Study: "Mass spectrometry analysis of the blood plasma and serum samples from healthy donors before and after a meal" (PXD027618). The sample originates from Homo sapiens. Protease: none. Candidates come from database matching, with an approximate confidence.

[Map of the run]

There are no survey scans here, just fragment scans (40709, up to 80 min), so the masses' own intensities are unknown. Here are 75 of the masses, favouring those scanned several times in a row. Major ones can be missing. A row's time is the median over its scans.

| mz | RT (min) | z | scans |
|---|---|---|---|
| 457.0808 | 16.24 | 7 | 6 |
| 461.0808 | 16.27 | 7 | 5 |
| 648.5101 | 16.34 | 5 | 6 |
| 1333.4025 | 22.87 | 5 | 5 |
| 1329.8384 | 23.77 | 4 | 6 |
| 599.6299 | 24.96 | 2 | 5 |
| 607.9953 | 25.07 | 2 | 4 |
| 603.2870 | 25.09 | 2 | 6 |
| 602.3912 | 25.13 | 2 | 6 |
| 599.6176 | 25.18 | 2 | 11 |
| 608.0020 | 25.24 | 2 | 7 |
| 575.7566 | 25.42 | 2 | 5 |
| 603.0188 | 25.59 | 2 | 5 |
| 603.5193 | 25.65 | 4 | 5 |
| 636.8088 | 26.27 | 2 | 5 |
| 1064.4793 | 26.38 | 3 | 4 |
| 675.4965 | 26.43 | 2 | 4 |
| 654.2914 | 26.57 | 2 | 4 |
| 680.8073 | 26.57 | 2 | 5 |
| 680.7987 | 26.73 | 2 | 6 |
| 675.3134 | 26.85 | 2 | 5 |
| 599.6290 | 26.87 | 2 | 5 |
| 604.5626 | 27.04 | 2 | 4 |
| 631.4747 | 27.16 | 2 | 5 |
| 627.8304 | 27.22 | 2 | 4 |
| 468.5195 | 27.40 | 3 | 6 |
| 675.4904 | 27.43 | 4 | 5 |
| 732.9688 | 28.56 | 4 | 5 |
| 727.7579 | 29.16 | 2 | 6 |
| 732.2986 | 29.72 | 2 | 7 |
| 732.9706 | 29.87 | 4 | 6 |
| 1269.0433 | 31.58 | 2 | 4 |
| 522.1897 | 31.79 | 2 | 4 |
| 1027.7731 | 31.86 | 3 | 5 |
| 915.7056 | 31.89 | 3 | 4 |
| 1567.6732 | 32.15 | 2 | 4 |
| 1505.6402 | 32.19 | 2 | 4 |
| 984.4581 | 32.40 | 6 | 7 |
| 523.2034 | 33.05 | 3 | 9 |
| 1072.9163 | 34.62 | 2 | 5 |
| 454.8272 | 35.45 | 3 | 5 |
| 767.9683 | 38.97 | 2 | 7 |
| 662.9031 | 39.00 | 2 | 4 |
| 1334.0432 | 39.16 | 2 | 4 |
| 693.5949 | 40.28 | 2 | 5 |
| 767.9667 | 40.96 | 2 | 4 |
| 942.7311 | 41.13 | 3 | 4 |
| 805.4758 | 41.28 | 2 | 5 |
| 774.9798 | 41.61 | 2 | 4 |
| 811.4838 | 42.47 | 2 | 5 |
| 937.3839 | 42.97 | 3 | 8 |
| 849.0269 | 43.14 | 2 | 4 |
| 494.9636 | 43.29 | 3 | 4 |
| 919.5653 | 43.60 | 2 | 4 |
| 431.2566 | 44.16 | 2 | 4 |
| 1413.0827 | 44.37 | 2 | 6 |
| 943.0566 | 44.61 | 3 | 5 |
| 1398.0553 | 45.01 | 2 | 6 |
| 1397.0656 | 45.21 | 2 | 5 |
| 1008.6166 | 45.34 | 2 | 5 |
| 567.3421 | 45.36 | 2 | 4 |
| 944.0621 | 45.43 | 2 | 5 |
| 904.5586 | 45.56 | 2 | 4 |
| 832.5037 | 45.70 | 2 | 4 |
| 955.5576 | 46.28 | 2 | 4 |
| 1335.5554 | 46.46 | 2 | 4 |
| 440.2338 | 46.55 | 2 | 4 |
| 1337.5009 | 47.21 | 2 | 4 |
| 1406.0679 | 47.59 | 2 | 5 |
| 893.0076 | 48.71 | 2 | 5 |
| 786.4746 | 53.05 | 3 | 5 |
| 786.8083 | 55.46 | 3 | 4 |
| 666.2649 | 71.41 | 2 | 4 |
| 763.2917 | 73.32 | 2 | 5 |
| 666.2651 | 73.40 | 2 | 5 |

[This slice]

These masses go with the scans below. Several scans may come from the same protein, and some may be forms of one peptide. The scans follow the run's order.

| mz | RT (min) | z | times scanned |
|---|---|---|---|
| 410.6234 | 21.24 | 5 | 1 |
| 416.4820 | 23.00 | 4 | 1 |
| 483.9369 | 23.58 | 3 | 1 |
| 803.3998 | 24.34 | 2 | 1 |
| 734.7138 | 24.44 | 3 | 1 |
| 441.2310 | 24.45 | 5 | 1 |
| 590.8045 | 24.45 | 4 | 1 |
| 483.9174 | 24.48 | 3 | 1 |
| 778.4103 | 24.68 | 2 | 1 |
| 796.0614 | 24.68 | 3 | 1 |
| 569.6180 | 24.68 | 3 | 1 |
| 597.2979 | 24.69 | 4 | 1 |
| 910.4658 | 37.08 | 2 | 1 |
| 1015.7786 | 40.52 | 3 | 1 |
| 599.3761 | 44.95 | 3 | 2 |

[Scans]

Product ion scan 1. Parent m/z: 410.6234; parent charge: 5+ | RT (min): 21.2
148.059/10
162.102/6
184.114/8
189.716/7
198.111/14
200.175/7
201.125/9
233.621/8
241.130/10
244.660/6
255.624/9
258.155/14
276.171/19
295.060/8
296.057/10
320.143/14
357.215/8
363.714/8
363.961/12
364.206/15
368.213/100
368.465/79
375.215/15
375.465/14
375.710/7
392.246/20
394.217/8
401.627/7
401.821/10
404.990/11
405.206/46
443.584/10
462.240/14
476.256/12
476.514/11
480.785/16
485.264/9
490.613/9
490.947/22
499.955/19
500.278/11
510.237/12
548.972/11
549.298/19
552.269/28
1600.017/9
Interpreted peaks:
148.059,y1
405.206,y3
552.269,y4
258.155,b2
198.111,b3²⁺
510.237,b4
255.624,b4²⁺
320.143,b5²⁺
499.955,b12³⁺
548.972,b13³⁺
241.130,b2-NH3
First choice: TRHDEIRKKYGLFKEE [high]
Source protein: Pituitary tumor-transforming gene 1 protein-interacting protein (PTTG1IP, P53801)

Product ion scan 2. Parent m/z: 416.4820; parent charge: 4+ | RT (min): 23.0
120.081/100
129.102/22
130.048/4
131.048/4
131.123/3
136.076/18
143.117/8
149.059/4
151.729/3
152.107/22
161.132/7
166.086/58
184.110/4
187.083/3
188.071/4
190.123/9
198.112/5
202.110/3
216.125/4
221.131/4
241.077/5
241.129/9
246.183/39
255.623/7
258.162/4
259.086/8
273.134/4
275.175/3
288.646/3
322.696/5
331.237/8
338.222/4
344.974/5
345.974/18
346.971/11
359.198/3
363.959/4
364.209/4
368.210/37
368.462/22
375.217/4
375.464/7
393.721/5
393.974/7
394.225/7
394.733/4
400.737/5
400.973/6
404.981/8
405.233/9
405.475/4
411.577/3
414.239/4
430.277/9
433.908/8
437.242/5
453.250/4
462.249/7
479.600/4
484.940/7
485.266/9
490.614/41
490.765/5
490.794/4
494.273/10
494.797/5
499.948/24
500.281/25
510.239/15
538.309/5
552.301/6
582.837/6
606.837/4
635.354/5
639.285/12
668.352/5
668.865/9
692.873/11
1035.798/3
Relative to scan 1, the neutral mass is about 386.18 Da lighter. Shared peaks include that scan's b3²⁺, b4, b4²⁺ and b12³⁺. Shifted by that mass: scan 1's y4 to 166.086 (y1 here).
Interpreted peaks:
166.086,y1
198.112,b3²⁺
510.239,b4
255.623,b4²⁺
639.285,b5
582.837,b9²⁺
692.873,b11²⁺
462.249,b11³⁺
499.948,b12³⁺
241.129,b2-NH3
120.081,Imm-F
136.076,Imm-Y
500.281,b12³⁺ M+1
First choice: TRHDEIRKKYGLF [very high]
Source protein: Pituitary tumor-transforming gene 1 protein-interacting protein (PTTG1IP, P53801)

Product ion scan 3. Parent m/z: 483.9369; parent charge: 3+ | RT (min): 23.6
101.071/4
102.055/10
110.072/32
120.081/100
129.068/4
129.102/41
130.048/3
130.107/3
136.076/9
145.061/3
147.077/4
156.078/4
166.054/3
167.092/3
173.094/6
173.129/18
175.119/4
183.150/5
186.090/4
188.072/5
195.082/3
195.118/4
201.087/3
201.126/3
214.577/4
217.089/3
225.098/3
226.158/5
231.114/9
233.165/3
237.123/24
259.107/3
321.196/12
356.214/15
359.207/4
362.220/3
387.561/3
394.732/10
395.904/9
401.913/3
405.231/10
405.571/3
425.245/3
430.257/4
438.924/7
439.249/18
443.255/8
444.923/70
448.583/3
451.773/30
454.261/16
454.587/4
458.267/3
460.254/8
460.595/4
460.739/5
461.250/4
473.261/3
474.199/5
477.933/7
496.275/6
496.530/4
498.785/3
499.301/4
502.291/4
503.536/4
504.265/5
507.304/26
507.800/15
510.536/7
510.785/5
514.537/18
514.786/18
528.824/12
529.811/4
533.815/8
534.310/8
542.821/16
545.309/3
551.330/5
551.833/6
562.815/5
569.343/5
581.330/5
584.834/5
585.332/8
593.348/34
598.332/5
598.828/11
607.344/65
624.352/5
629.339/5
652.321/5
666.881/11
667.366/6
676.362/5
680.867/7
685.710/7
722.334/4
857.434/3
Interpreted peaks:
237.123,y2
321.196,b5²⁺
394.732,b6²⁺
443.255,b7²⁺
507.304,b8²⁺
542.821,b9²⁺
607.344,b10²⁺
624.352,b5-NH3
533.815,b9-H2O²⁺
534.310,b9-NH3²⁺
598.332,b10-H2O²⁺
598.828,b10-NH3²⁺
477.933,precursor-H2O³⁺
101.071,Imm-Q
102.055,Imm-E
120.081,Imm-F
First choice: RLSQRFPKAEFA [very high]
Source protein: Albumin (ALB, P02768)

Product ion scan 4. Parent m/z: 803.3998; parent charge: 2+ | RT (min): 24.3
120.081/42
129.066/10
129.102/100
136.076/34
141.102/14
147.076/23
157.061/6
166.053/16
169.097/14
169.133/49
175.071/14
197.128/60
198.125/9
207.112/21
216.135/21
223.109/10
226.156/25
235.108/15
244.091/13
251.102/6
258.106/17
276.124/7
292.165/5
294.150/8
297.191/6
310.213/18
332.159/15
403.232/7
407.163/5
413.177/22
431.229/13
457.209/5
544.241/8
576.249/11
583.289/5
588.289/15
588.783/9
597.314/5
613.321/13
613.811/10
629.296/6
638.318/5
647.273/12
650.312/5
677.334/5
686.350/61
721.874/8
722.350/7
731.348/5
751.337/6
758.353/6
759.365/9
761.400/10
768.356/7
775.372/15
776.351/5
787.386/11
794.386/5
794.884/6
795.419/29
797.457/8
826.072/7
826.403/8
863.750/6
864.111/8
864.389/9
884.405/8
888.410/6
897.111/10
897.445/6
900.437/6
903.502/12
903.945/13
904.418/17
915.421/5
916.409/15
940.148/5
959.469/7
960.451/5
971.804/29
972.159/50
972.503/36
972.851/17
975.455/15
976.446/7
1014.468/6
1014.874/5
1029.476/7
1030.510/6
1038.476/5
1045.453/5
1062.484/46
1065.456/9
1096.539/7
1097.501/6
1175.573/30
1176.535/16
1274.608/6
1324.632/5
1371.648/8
Interpreted peaks:
147.076,y1
276.124,y2
413.177,y3
576.249,y4
647.273,y5
775.372,y6
904.418,y7
975.455,y8
1062.484,y9
1175.573,y10
588.289,y10²⁺
686.350,y12²⁺
721.874,y13²⁺
235.108,b2
332.159,b3
431.229,b4
597.314,b11²⁺
129.066,y1-H2O
258.106,y2-H2O
758.353,y6-NH3
1045.453,y9-NH3
677.334,y12-H2O²⁺
207.112,a2
403.232,a4
794.386,precursor-H2O²⁺
794.884,precursor-NH3²⁺
310.213,internal PVI
136.076,Imm-Y
First choice: YAPVISAEKAYHEQ [very high]
Source protein: Tubulin alpha-1C chain (TUBA1C, Q9BQE3) (or a close relative)

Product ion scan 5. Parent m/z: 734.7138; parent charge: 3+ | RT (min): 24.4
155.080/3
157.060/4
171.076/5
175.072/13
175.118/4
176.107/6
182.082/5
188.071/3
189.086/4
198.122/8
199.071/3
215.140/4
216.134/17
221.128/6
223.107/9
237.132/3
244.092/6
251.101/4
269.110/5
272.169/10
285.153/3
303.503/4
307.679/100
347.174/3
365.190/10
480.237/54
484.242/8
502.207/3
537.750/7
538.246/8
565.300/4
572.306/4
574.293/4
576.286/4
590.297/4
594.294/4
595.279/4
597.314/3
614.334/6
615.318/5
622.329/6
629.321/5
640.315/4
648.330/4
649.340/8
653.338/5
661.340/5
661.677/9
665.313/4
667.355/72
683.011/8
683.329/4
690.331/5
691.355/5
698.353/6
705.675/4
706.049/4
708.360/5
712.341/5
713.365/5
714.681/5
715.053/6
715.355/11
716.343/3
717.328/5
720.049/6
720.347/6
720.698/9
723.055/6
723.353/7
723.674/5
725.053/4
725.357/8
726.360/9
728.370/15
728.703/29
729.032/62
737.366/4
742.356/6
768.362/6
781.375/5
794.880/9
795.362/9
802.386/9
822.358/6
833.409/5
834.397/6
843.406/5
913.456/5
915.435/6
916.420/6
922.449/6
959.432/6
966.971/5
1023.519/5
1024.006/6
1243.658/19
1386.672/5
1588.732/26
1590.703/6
Interpreted peaks:
175.118,y1
272.169,y2
307.679,y4²⁺
365.190,y5²⁺
480.237,y7²⁺
537.750,y8²⁺
715.355,y11²⁺
667.355,y16³⁺
1243.658,b11
622.329,b11²⁺
794.880,b14²⁺
597.314,y4-NH3
712.341,y5-NH3
728.370,b13-H2O²⁺
175.072,a2
728.703,precursor-H2O³⁺
729.032,precursor-NH3³⁺
First choice: SDASKKRLIEDTEDWRPR [high]
Source protein: PDZ and LIM domain protein 5 (PDLIM5, Q96HC4)

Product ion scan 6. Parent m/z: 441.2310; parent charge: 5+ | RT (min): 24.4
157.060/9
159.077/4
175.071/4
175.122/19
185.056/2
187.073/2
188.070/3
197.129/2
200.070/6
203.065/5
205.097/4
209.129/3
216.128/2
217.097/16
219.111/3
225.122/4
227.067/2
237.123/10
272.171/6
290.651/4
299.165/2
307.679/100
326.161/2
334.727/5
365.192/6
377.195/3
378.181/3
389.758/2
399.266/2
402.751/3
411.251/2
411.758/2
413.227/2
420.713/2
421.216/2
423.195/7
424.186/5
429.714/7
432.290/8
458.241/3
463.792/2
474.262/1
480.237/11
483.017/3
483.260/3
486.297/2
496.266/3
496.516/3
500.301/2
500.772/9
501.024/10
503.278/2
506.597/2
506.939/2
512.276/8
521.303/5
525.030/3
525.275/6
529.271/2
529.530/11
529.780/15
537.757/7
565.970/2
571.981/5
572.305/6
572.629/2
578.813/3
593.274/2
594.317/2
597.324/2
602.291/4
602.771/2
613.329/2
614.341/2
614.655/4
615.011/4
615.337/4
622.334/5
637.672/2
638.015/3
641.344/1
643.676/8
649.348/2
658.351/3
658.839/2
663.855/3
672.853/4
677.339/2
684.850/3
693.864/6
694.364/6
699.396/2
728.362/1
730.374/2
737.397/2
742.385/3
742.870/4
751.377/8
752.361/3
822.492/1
The same neutral mass as scan 5, at another charge and at about the same time. The peaks in common include scan 5's b11²⁺, y1, y2, y4²⁺, y5²⁺, y7²⁺ and y8²⁺.
Interpreted peaks:
175.122,y1
272.171,y2
614.341,y4
307.679,y4²⁺
365.192,y5²⁺
429.714,y6²⁺
480.237,y7²⁺
537.757,y8²⁺
529.271,y12³⁺
571.981,y13³⁺
643.676,y15³⁺
203.065,b2
500.301,b9²⁺
622.334,b11²⁺
672.853,b12²⁺
411.251,y3-NH3
597.324,y4-NH3
299.165,y4-NH3²⁺
420.713,y6-H2O²⁺
593.274,y9-H2O²⁺
185.056,b2-H2O
613.329,b11-H2O²⁺
663.855,b12-H2O²⁺
728.362,b13-H2O²⁺
175.071,a2
159.077,internal AS
421.216,y6-H2O²⁺ M+1
First choice: SDASKKRLIEDTEDWRPR [very high]
Source protein: PDZ and LIM domain protein 5 (PDLIM5, Q96HC4)

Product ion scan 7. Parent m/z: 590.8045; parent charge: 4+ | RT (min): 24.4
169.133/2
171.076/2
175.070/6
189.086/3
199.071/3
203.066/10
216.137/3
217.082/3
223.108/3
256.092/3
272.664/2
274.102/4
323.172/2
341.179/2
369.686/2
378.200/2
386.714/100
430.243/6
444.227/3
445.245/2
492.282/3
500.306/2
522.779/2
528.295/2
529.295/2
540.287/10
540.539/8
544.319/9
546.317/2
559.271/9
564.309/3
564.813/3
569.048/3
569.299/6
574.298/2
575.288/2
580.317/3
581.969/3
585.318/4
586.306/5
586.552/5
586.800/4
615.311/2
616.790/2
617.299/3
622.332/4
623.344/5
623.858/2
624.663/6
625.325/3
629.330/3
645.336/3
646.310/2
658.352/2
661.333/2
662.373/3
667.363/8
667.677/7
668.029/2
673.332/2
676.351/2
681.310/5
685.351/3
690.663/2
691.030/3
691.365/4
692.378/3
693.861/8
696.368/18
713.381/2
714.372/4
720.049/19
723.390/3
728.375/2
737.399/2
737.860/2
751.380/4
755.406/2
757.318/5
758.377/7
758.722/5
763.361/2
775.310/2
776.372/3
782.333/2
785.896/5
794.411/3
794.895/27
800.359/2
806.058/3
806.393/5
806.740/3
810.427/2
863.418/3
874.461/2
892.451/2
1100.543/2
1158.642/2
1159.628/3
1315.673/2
Against scan 5, the neutral mass is about 158.07 Da heavier. The peaks in common include scan 5's b11²⁺ and b14²⁺. Moved by the same mass, divided by the ion's charge: that scan's y2 to 430.243 (y4 here), y4²⁺ to 386.714 (y6²⁺ here), y5²⁺ to 444.227 (y7²⁺ here), y7²⁺ to 559.271 (y9²⁺ here), y8²⁺ to 616.790 (y10²⁺ here).
Interpreted peaks:
430.243,y4
386.714,y6²⁺
444.227,y7²⁺
559.271,y9²⁺
616.790,y10²⁺
681.310,y11²⁺
737.860,y12²⁺
581.969,y14³⁺
624.663,y15³⁺
667.363,y16³⁺
696.368,y17³⁺
720.049,y18³⁺
540.287,y18⁴⁺
569.048,y19⁴⁺
203.066,b2
274.102,b3
500.306,b9²⁺
564.813,b10²⁺
622.332,b11²⁺
794.895,b14²⁺
378.200,y6-NH3²⁺
256.092,b3-H2O
755.406,b7-H2O
728.375,b13-H2O²⁺
785.896,b14-H2O²⁺
175.070,a2
586.306,precursor-H2O⁴⁺
586.552,precursor-NH3⁴⁺
189.086,internal DT-CO
199.071,internal DT-H2O
217.082,internal DT
540.539,y18⁴⁺ M+1
569.299,y19⁴⁺ M+1
586.800,precursor-NH3⁴⁺ M+1
First choice: SDASKKRLIEDTEDWRPRTG [very high]
Source protein: PDZ and LIM domain protein 5 (PDLIM5, Q96HC4)

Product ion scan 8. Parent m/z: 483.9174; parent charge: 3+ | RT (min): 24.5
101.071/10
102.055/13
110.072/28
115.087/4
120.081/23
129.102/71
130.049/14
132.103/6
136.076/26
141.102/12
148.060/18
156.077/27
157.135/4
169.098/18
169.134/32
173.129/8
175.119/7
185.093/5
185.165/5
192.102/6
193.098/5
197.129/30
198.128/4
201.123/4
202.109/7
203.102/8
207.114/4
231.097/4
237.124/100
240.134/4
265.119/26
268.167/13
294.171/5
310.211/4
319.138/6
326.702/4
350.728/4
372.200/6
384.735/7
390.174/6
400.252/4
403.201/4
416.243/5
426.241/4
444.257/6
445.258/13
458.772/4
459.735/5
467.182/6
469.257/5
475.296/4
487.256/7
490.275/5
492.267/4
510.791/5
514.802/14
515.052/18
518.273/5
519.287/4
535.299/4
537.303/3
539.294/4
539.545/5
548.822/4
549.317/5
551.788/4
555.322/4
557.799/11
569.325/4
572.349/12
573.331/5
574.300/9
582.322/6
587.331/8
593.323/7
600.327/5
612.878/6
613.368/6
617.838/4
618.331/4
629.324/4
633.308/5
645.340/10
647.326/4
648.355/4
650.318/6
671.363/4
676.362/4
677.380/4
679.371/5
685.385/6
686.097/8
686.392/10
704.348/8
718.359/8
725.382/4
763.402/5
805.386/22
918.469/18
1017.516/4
Interpreted peaks:
156.077,y1
319.138,y2
390.174,y3
518.273,y4
647.326,y5
718.359,y6
805.386,y7
403.201,y7²⁺
918.469,y8
459.735,y8²⁺
557.799,y10²⁺
372.200,y10³⁺
593.323,y11²⁺
265.119,b2
237.124,a2
268.167,internal APV
310.211,internal PVI
102.055,Imm-E
110.072,Imm-H
136.076,Imm-Y
First choice: TYAPVISAEKAYH [very high]
Source protein: Tubulin alpha-1C chain (TUBA1C, Q9BQE3) (or a close relative)

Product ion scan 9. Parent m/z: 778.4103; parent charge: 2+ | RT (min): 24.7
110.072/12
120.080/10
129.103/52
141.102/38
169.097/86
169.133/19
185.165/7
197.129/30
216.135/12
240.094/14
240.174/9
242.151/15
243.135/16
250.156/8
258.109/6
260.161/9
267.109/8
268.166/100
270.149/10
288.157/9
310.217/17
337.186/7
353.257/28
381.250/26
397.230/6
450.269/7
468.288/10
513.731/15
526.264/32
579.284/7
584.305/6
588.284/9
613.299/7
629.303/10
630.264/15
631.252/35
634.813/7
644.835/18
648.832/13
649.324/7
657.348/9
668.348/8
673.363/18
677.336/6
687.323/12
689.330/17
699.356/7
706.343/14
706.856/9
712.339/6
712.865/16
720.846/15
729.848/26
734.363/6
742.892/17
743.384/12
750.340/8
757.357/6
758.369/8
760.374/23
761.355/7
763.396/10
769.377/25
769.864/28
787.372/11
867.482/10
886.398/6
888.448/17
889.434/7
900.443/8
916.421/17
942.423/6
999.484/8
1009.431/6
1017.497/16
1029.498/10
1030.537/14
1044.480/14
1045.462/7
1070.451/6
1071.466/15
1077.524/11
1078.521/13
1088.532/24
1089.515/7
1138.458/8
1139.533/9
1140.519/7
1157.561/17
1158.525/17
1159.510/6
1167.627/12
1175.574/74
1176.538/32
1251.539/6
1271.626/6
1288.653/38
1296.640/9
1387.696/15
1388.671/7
Interpreted peaks:
260.161,y2
526.264,y4
689.330,y5
760.374,y6
888.448,y7
1017.497,y8
1088.532,y9
1175.574,y10
588.284,y10²⁺
1288.653,y11
644.835,y11²⁺
1387.696,y12
742.892,y13²⁺
169.097,b2
268.166,b3
381.250,b4
468.288,b5
668.348,b7
867.482,b9
1030.537,b10
1167.627,b11
584.305,b11²⁺
1296.640,b12
648.832,b12²⁺
712.865,b13²⁺
242.151,y2-H2O
243.135,y2-NH3
999.484,y8-H2O
1157.561,y10-H2O
1158.525,y10-NH3
579.284,y10-H2O²⁺
1271.626,y11-NH3
734.363,y13-NH3²⁺
250.156,b3-H2O
450.269,b5-H2O
141.102,a2
240.174,a3
353.257,a4
169.133,internal PV-CO
197.129,internal PV
258.109,internal EQ
267.109,internal HE
110.072,Imm-H
First choice: APVISAEKAYHEQL [very high]
Source protein: Tubulin alpha-1C chain (TUBA1C, Q9BQE3) (or a close relative)

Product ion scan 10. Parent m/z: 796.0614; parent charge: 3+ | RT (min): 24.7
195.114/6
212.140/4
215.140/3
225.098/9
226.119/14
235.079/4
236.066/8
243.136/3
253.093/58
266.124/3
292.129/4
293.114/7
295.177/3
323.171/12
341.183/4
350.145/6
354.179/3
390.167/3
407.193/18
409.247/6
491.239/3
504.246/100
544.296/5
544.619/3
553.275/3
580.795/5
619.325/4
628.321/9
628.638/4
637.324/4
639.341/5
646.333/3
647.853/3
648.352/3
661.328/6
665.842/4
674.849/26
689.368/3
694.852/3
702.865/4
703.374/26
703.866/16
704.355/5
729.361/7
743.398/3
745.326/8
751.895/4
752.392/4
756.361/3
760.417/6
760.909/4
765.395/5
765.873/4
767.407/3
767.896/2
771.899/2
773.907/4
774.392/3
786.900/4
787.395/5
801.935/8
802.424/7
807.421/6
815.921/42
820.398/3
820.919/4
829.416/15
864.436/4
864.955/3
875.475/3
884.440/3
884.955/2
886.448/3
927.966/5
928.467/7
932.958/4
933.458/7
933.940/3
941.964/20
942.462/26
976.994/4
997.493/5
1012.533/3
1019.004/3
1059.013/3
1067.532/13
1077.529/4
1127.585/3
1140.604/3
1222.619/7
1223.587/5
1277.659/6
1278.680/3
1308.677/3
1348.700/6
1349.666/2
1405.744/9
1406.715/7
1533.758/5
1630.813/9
Interpreted peaks:
407.193,y3
504.246,y4
729.361,y6
1019.004,y17²⁺
1067.532,y18²⁺
253.093,b2
350.145,b3
661.328,b6
1127.585,b10
765.395,b13²⁺
829.416,b14²⁺
941.964,b16²⁺
292.129,y2-H2O
293.114,y2-NH3
390.167,y3-NH3
1059.013,y18-NH3²⁺
235.079,b2-H2O
820.398,b14-H2O²⁺
932.958,b16-H2O²⁺
933.458,b16-NH3²⁺
225.098,a2
323.171,internal PQP
354.179,internal QPQ
409.247,internal PPTL
491.239,internal QHQP
942.462,b16²⁺ M+1
First choice: DHPPTLPLQQHQHQPQPPQY [high]
Source protein: GRB2-related adapter protein 2 (GRAP2, O75791)

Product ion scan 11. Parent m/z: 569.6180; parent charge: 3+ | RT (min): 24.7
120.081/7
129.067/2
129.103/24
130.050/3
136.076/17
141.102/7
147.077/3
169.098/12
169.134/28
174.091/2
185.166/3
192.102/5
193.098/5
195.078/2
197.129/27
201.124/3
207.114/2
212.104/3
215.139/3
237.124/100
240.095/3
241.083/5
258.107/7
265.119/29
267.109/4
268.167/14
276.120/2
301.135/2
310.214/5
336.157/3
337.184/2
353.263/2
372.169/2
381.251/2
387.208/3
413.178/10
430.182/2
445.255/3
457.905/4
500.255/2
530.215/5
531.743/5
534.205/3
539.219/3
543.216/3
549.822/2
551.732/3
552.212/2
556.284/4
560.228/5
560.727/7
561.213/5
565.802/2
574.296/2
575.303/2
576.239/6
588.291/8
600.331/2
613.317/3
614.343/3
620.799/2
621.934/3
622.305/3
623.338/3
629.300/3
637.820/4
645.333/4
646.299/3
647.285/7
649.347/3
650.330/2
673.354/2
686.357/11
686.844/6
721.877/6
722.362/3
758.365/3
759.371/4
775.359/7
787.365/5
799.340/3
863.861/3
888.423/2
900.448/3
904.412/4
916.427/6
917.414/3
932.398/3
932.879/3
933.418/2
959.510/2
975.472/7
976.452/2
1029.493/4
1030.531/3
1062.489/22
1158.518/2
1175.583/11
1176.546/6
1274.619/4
Against scan 4, the neutral mass is about 101.05 Da heavier. Recurring here: scan 4's y6, y7, y8, y9, y10, y10²⁺, y12²⁺ and y13²⁺. Moved by the same mass: scan 4's b2 to 336.157 (b3 here).
Interpreted peaks:
147.077,y1
276.120,y2
413.178,y3
576.239,y4
647.285,y5
775.359,y6
904.412,y7
975.472,y8
1062.489,y9
531.743,y9²⁺
1175.583,y10
588.291,y10²⁺
1274.619,y11
637.820,y11²⁺
686.357,y12²⁺
457.905,y12³⁺
721.877,y13²⁺
265.119,b2
336.157,b3
129.067,y1-H2O
130.050,y1-NH3
258.107,y2-H2O
629.300,y11-NH3²⁺
237.124,a2
141.102,internal AP-CO
169.098,internal AP
169.134,internal PV-CO
197.129,internal PV
201.124,internal IS
267.109,internal HE
268.167,internal APV
310.214,internal PVI
372.169,internal AYH
381.251,internal APVI
136.076,Imm-Y
First choice: TYAPVISAEKAYHEQ [very high]
Source protein: Tubulin alpha-1C chain (TUBA1C, Q9BQE3) (or a close relative)

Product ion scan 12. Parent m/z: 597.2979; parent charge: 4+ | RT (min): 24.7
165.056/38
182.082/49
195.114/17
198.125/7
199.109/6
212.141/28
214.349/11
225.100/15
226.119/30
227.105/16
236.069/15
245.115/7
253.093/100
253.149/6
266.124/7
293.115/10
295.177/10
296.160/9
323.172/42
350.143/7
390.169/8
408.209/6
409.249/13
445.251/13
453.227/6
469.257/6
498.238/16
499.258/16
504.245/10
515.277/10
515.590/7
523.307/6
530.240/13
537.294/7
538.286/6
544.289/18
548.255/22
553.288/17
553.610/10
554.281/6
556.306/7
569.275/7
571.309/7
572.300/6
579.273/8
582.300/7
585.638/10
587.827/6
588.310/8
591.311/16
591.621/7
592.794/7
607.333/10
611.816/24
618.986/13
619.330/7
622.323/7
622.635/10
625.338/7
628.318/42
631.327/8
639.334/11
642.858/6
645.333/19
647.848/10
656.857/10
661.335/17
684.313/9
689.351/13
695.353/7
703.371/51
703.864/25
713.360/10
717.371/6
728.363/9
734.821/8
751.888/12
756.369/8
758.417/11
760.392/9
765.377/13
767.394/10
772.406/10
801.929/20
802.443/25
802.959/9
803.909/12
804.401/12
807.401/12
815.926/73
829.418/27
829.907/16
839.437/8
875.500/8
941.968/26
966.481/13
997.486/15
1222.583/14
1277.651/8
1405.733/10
The same neutral mass as scan 10, in a different charge state and at about the same time. Recurring here: that scan's b2, b3, b6, b14²⁺, b16²⁺ and y4.
Interpreted peaks:
182.082,y1
504.245,y4
253.093,b2
350.143,b3
548.255,b5
661.335,b6
765.377,b13²⁺
829.418,b14²⁺
553.288,b14³⁺
585.638,b15³⁺
941.968,b16²⁺
628.318,b16³⁺
293.115,y2-NH3
390.169,y3-NH3
530.240,b5-H2O
756.369,b13-H2O²⁺
225.100,a2
592.794,precursor-H2O⁴⁺
296.160,internal PPT
323.172,internal PQP
409.249,internal PPTL
First choice: DHPPTLPLQQHQHQPQPPQY [high]
Source protein: GRB2-related adapter protein 2 (GRAP2, O75791)

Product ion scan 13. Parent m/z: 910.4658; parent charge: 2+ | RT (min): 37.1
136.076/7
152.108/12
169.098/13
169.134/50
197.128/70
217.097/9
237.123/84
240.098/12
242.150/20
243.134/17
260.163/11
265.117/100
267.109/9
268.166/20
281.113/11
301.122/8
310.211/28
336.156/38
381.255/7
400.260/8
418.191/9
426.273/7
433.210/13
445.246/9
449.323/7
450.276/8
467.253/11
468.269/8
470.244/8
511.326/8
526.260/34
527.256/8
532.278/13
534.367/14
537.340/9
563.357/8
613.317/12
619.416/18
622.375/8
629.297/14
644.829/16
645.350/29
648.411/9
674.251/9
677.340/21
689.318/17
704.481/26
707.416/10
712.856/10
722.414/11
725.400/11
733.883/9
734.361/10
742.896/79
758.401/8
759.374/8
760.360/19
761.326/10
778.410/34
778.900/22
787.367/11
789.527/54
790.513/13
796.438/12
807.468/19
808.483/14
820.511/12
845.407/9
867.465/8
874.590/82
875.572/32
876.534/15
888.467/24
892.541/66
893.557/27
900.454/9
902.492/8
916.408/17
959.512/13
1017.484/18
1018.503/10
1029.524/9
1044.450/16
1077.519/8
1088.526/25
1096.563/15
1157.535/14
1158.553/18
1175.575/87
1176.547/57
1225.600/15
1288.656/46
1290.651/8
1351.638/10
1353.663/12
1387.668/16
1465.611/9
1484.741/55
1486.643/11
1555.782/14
Against scan 11, the neutral mass is about 113.08 Da heavier. The peaks in common include that scan's b2 and b3. Moved by the same mass: that scan's y1 to 260.163 (y2 here), y3 to 526.260 (y4 here), y4 to 689.318 (y5 here), y5 to 760.360 (y6 here), y7 to 1017.484 (y8 here).
Interpreted peaks:
260.163,y2
526.260,y4
689.318,y5
760.360,y6
888.467,y7
1017.484,y8
1088.526,y9
1175.575,y10
1288.656,y11
644.829,y11²⁺
742.896,y13²⁺
1555.782,y14
778.410,y14²⁺
265.117,b2
336.156,b3
433.210,b4
532.278,b5
645.350,b6
242.150,y2-H2O
243.134,y2-NH3
1158.553,y10-NH3
733.883,y13-H2O²⁺
237.123,a2
268.166,internal APV
310.211,internal PVI
136.076,Imm-Y
First choice: TYAPVISAEKAYHEQL [very high]
Source protein: Tubulin alpha-1C chain (TUBA1C, Q9BQE3) (or a close relative)

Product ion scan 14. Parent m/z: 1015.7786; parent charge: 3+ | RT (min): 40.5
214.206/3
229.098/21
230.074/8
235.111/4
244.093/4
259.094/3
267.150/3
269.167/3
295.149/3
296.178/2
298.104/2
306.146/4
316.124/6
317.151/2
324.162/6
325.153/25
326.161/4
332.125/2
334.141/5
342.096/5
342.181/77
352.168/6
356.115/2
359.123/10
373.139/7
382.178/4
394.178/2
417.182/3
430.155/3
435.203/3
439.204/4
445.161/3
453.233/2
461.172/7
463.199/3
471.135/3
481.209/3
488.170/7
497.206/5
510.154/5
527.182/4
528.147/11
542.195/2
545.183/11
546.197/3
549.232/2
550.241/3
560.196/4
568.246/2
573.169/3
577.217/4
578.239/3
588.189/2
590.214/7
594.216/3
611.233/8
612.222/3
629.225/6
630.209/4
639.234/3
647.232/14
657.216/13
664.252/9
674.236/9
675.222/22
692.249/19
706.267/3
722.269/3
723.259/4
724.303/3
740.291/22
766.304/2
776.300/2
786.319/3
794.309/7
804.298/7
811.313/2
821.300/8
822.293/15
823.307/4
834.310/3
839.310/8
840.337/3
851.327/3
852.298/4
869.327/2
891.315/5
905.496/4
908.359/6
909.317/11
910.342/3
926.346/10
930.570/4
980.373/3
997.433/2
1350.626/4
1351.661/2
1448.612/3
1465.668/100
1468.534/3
Interpreted peaks: none
First choice: unassigned

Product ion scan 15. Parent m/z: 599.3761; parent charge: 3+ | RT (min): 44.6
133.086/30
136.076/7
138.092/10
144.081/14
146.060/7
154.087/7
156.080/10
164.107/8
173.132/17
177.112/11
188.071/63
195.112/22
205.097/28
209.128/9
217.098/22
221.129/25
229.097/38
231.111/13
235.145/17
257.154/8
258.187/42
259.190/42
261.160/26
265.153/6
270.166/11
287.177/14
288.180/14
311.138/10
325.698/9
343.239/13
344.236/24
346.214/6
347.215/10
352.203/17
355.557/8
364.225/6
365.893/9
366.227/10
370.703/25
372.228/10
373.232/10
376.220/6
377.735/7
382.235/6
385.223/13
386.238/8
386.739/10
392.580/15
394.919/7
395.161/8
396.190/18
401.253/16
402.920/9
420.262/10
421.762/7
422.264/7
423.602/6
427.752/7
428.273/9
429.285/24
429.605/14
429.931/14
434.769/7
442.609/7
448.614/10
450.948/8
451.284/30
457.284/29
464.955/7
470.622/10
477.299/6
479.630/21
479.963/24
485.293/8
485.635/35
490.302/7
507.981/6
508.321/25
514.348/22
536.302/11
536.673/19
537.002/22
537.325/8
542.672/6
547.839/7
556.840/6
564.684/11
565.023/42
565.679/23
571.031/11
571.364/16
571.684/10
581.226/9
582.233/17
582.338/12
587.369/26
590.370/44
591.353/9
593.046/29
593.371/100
Interpreted peaks: none
First choice: unidentified

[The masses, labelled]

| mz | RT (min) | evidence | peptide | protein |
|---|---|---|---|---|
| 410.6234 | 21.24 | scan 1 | TRHDEIRKKYGLFKEE | PTTG1IP |
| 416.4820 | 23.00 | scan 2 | TRHDEIRKKYGLF | PTTG1IP |
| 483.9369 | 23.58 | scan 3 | RLSQRFPKAEFA | ALB |
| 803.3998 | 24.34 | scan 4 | YAPVISAEKAYHEQ | TUBA1C (or a close relative) |
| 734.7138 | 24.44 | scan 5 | SDASKKRLIEDTEDWRPR | PDLIM5 |
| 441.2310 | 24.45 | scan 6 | SDASKKRLIEDTEDWRPR | PDLIM5 |
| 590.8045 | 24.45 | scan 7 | SDASKKRLIEDTEDWRPRTG | PDLIM5 |
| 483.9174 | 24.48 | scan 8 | TYAPVISAEKAYH | TUBA1C (or a close relative) |
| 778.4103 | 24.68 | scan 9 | APVISAEKAYHEQL | TUBA1C (or a close relative) |
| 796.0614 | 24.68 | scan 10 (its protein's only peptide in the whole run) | DHPPTLPLQQHQHQPQPPQY | GRAP2 (rests on one peptide) |
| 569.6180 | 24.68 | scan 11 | TYAPVISAEKAYHEQ | TUBA1C (or a close relative) |
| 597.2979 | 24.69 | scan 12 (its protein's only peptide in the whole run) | DHPPTLPLQQHQHQPQPPQY | GRAP2 (rests on one peptide) |
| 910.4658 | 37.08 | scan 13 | TYAPVISAEKAYHEQL | TUBA1C (or a close relative) |
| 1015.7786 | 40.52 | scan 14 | unknown | - |
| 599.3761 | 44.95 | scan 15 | unknown | - |

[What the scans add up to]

- Scans 1 and 2: 2 peptides of Pituitary tumor-transforming gene 1 protein-interacting protein (PTTG1IP, P53801). These scans cover residues 156-171 of its 180 residues.
- Scans 4, 8, 9, 11 and 13: 5 peptides of Tubulin alpha-1C chain (TUBA1C, Q9BQE3). These scans cover residues 271-286 of its 449 residues. Each could also come from a close relative.
- Scans 5, 6 and 7: 2 peptides of PDZ and LIM domain protein 5 (PDLIM5, Q96HC4). These scans cover residues 257-276 of its 596 residues.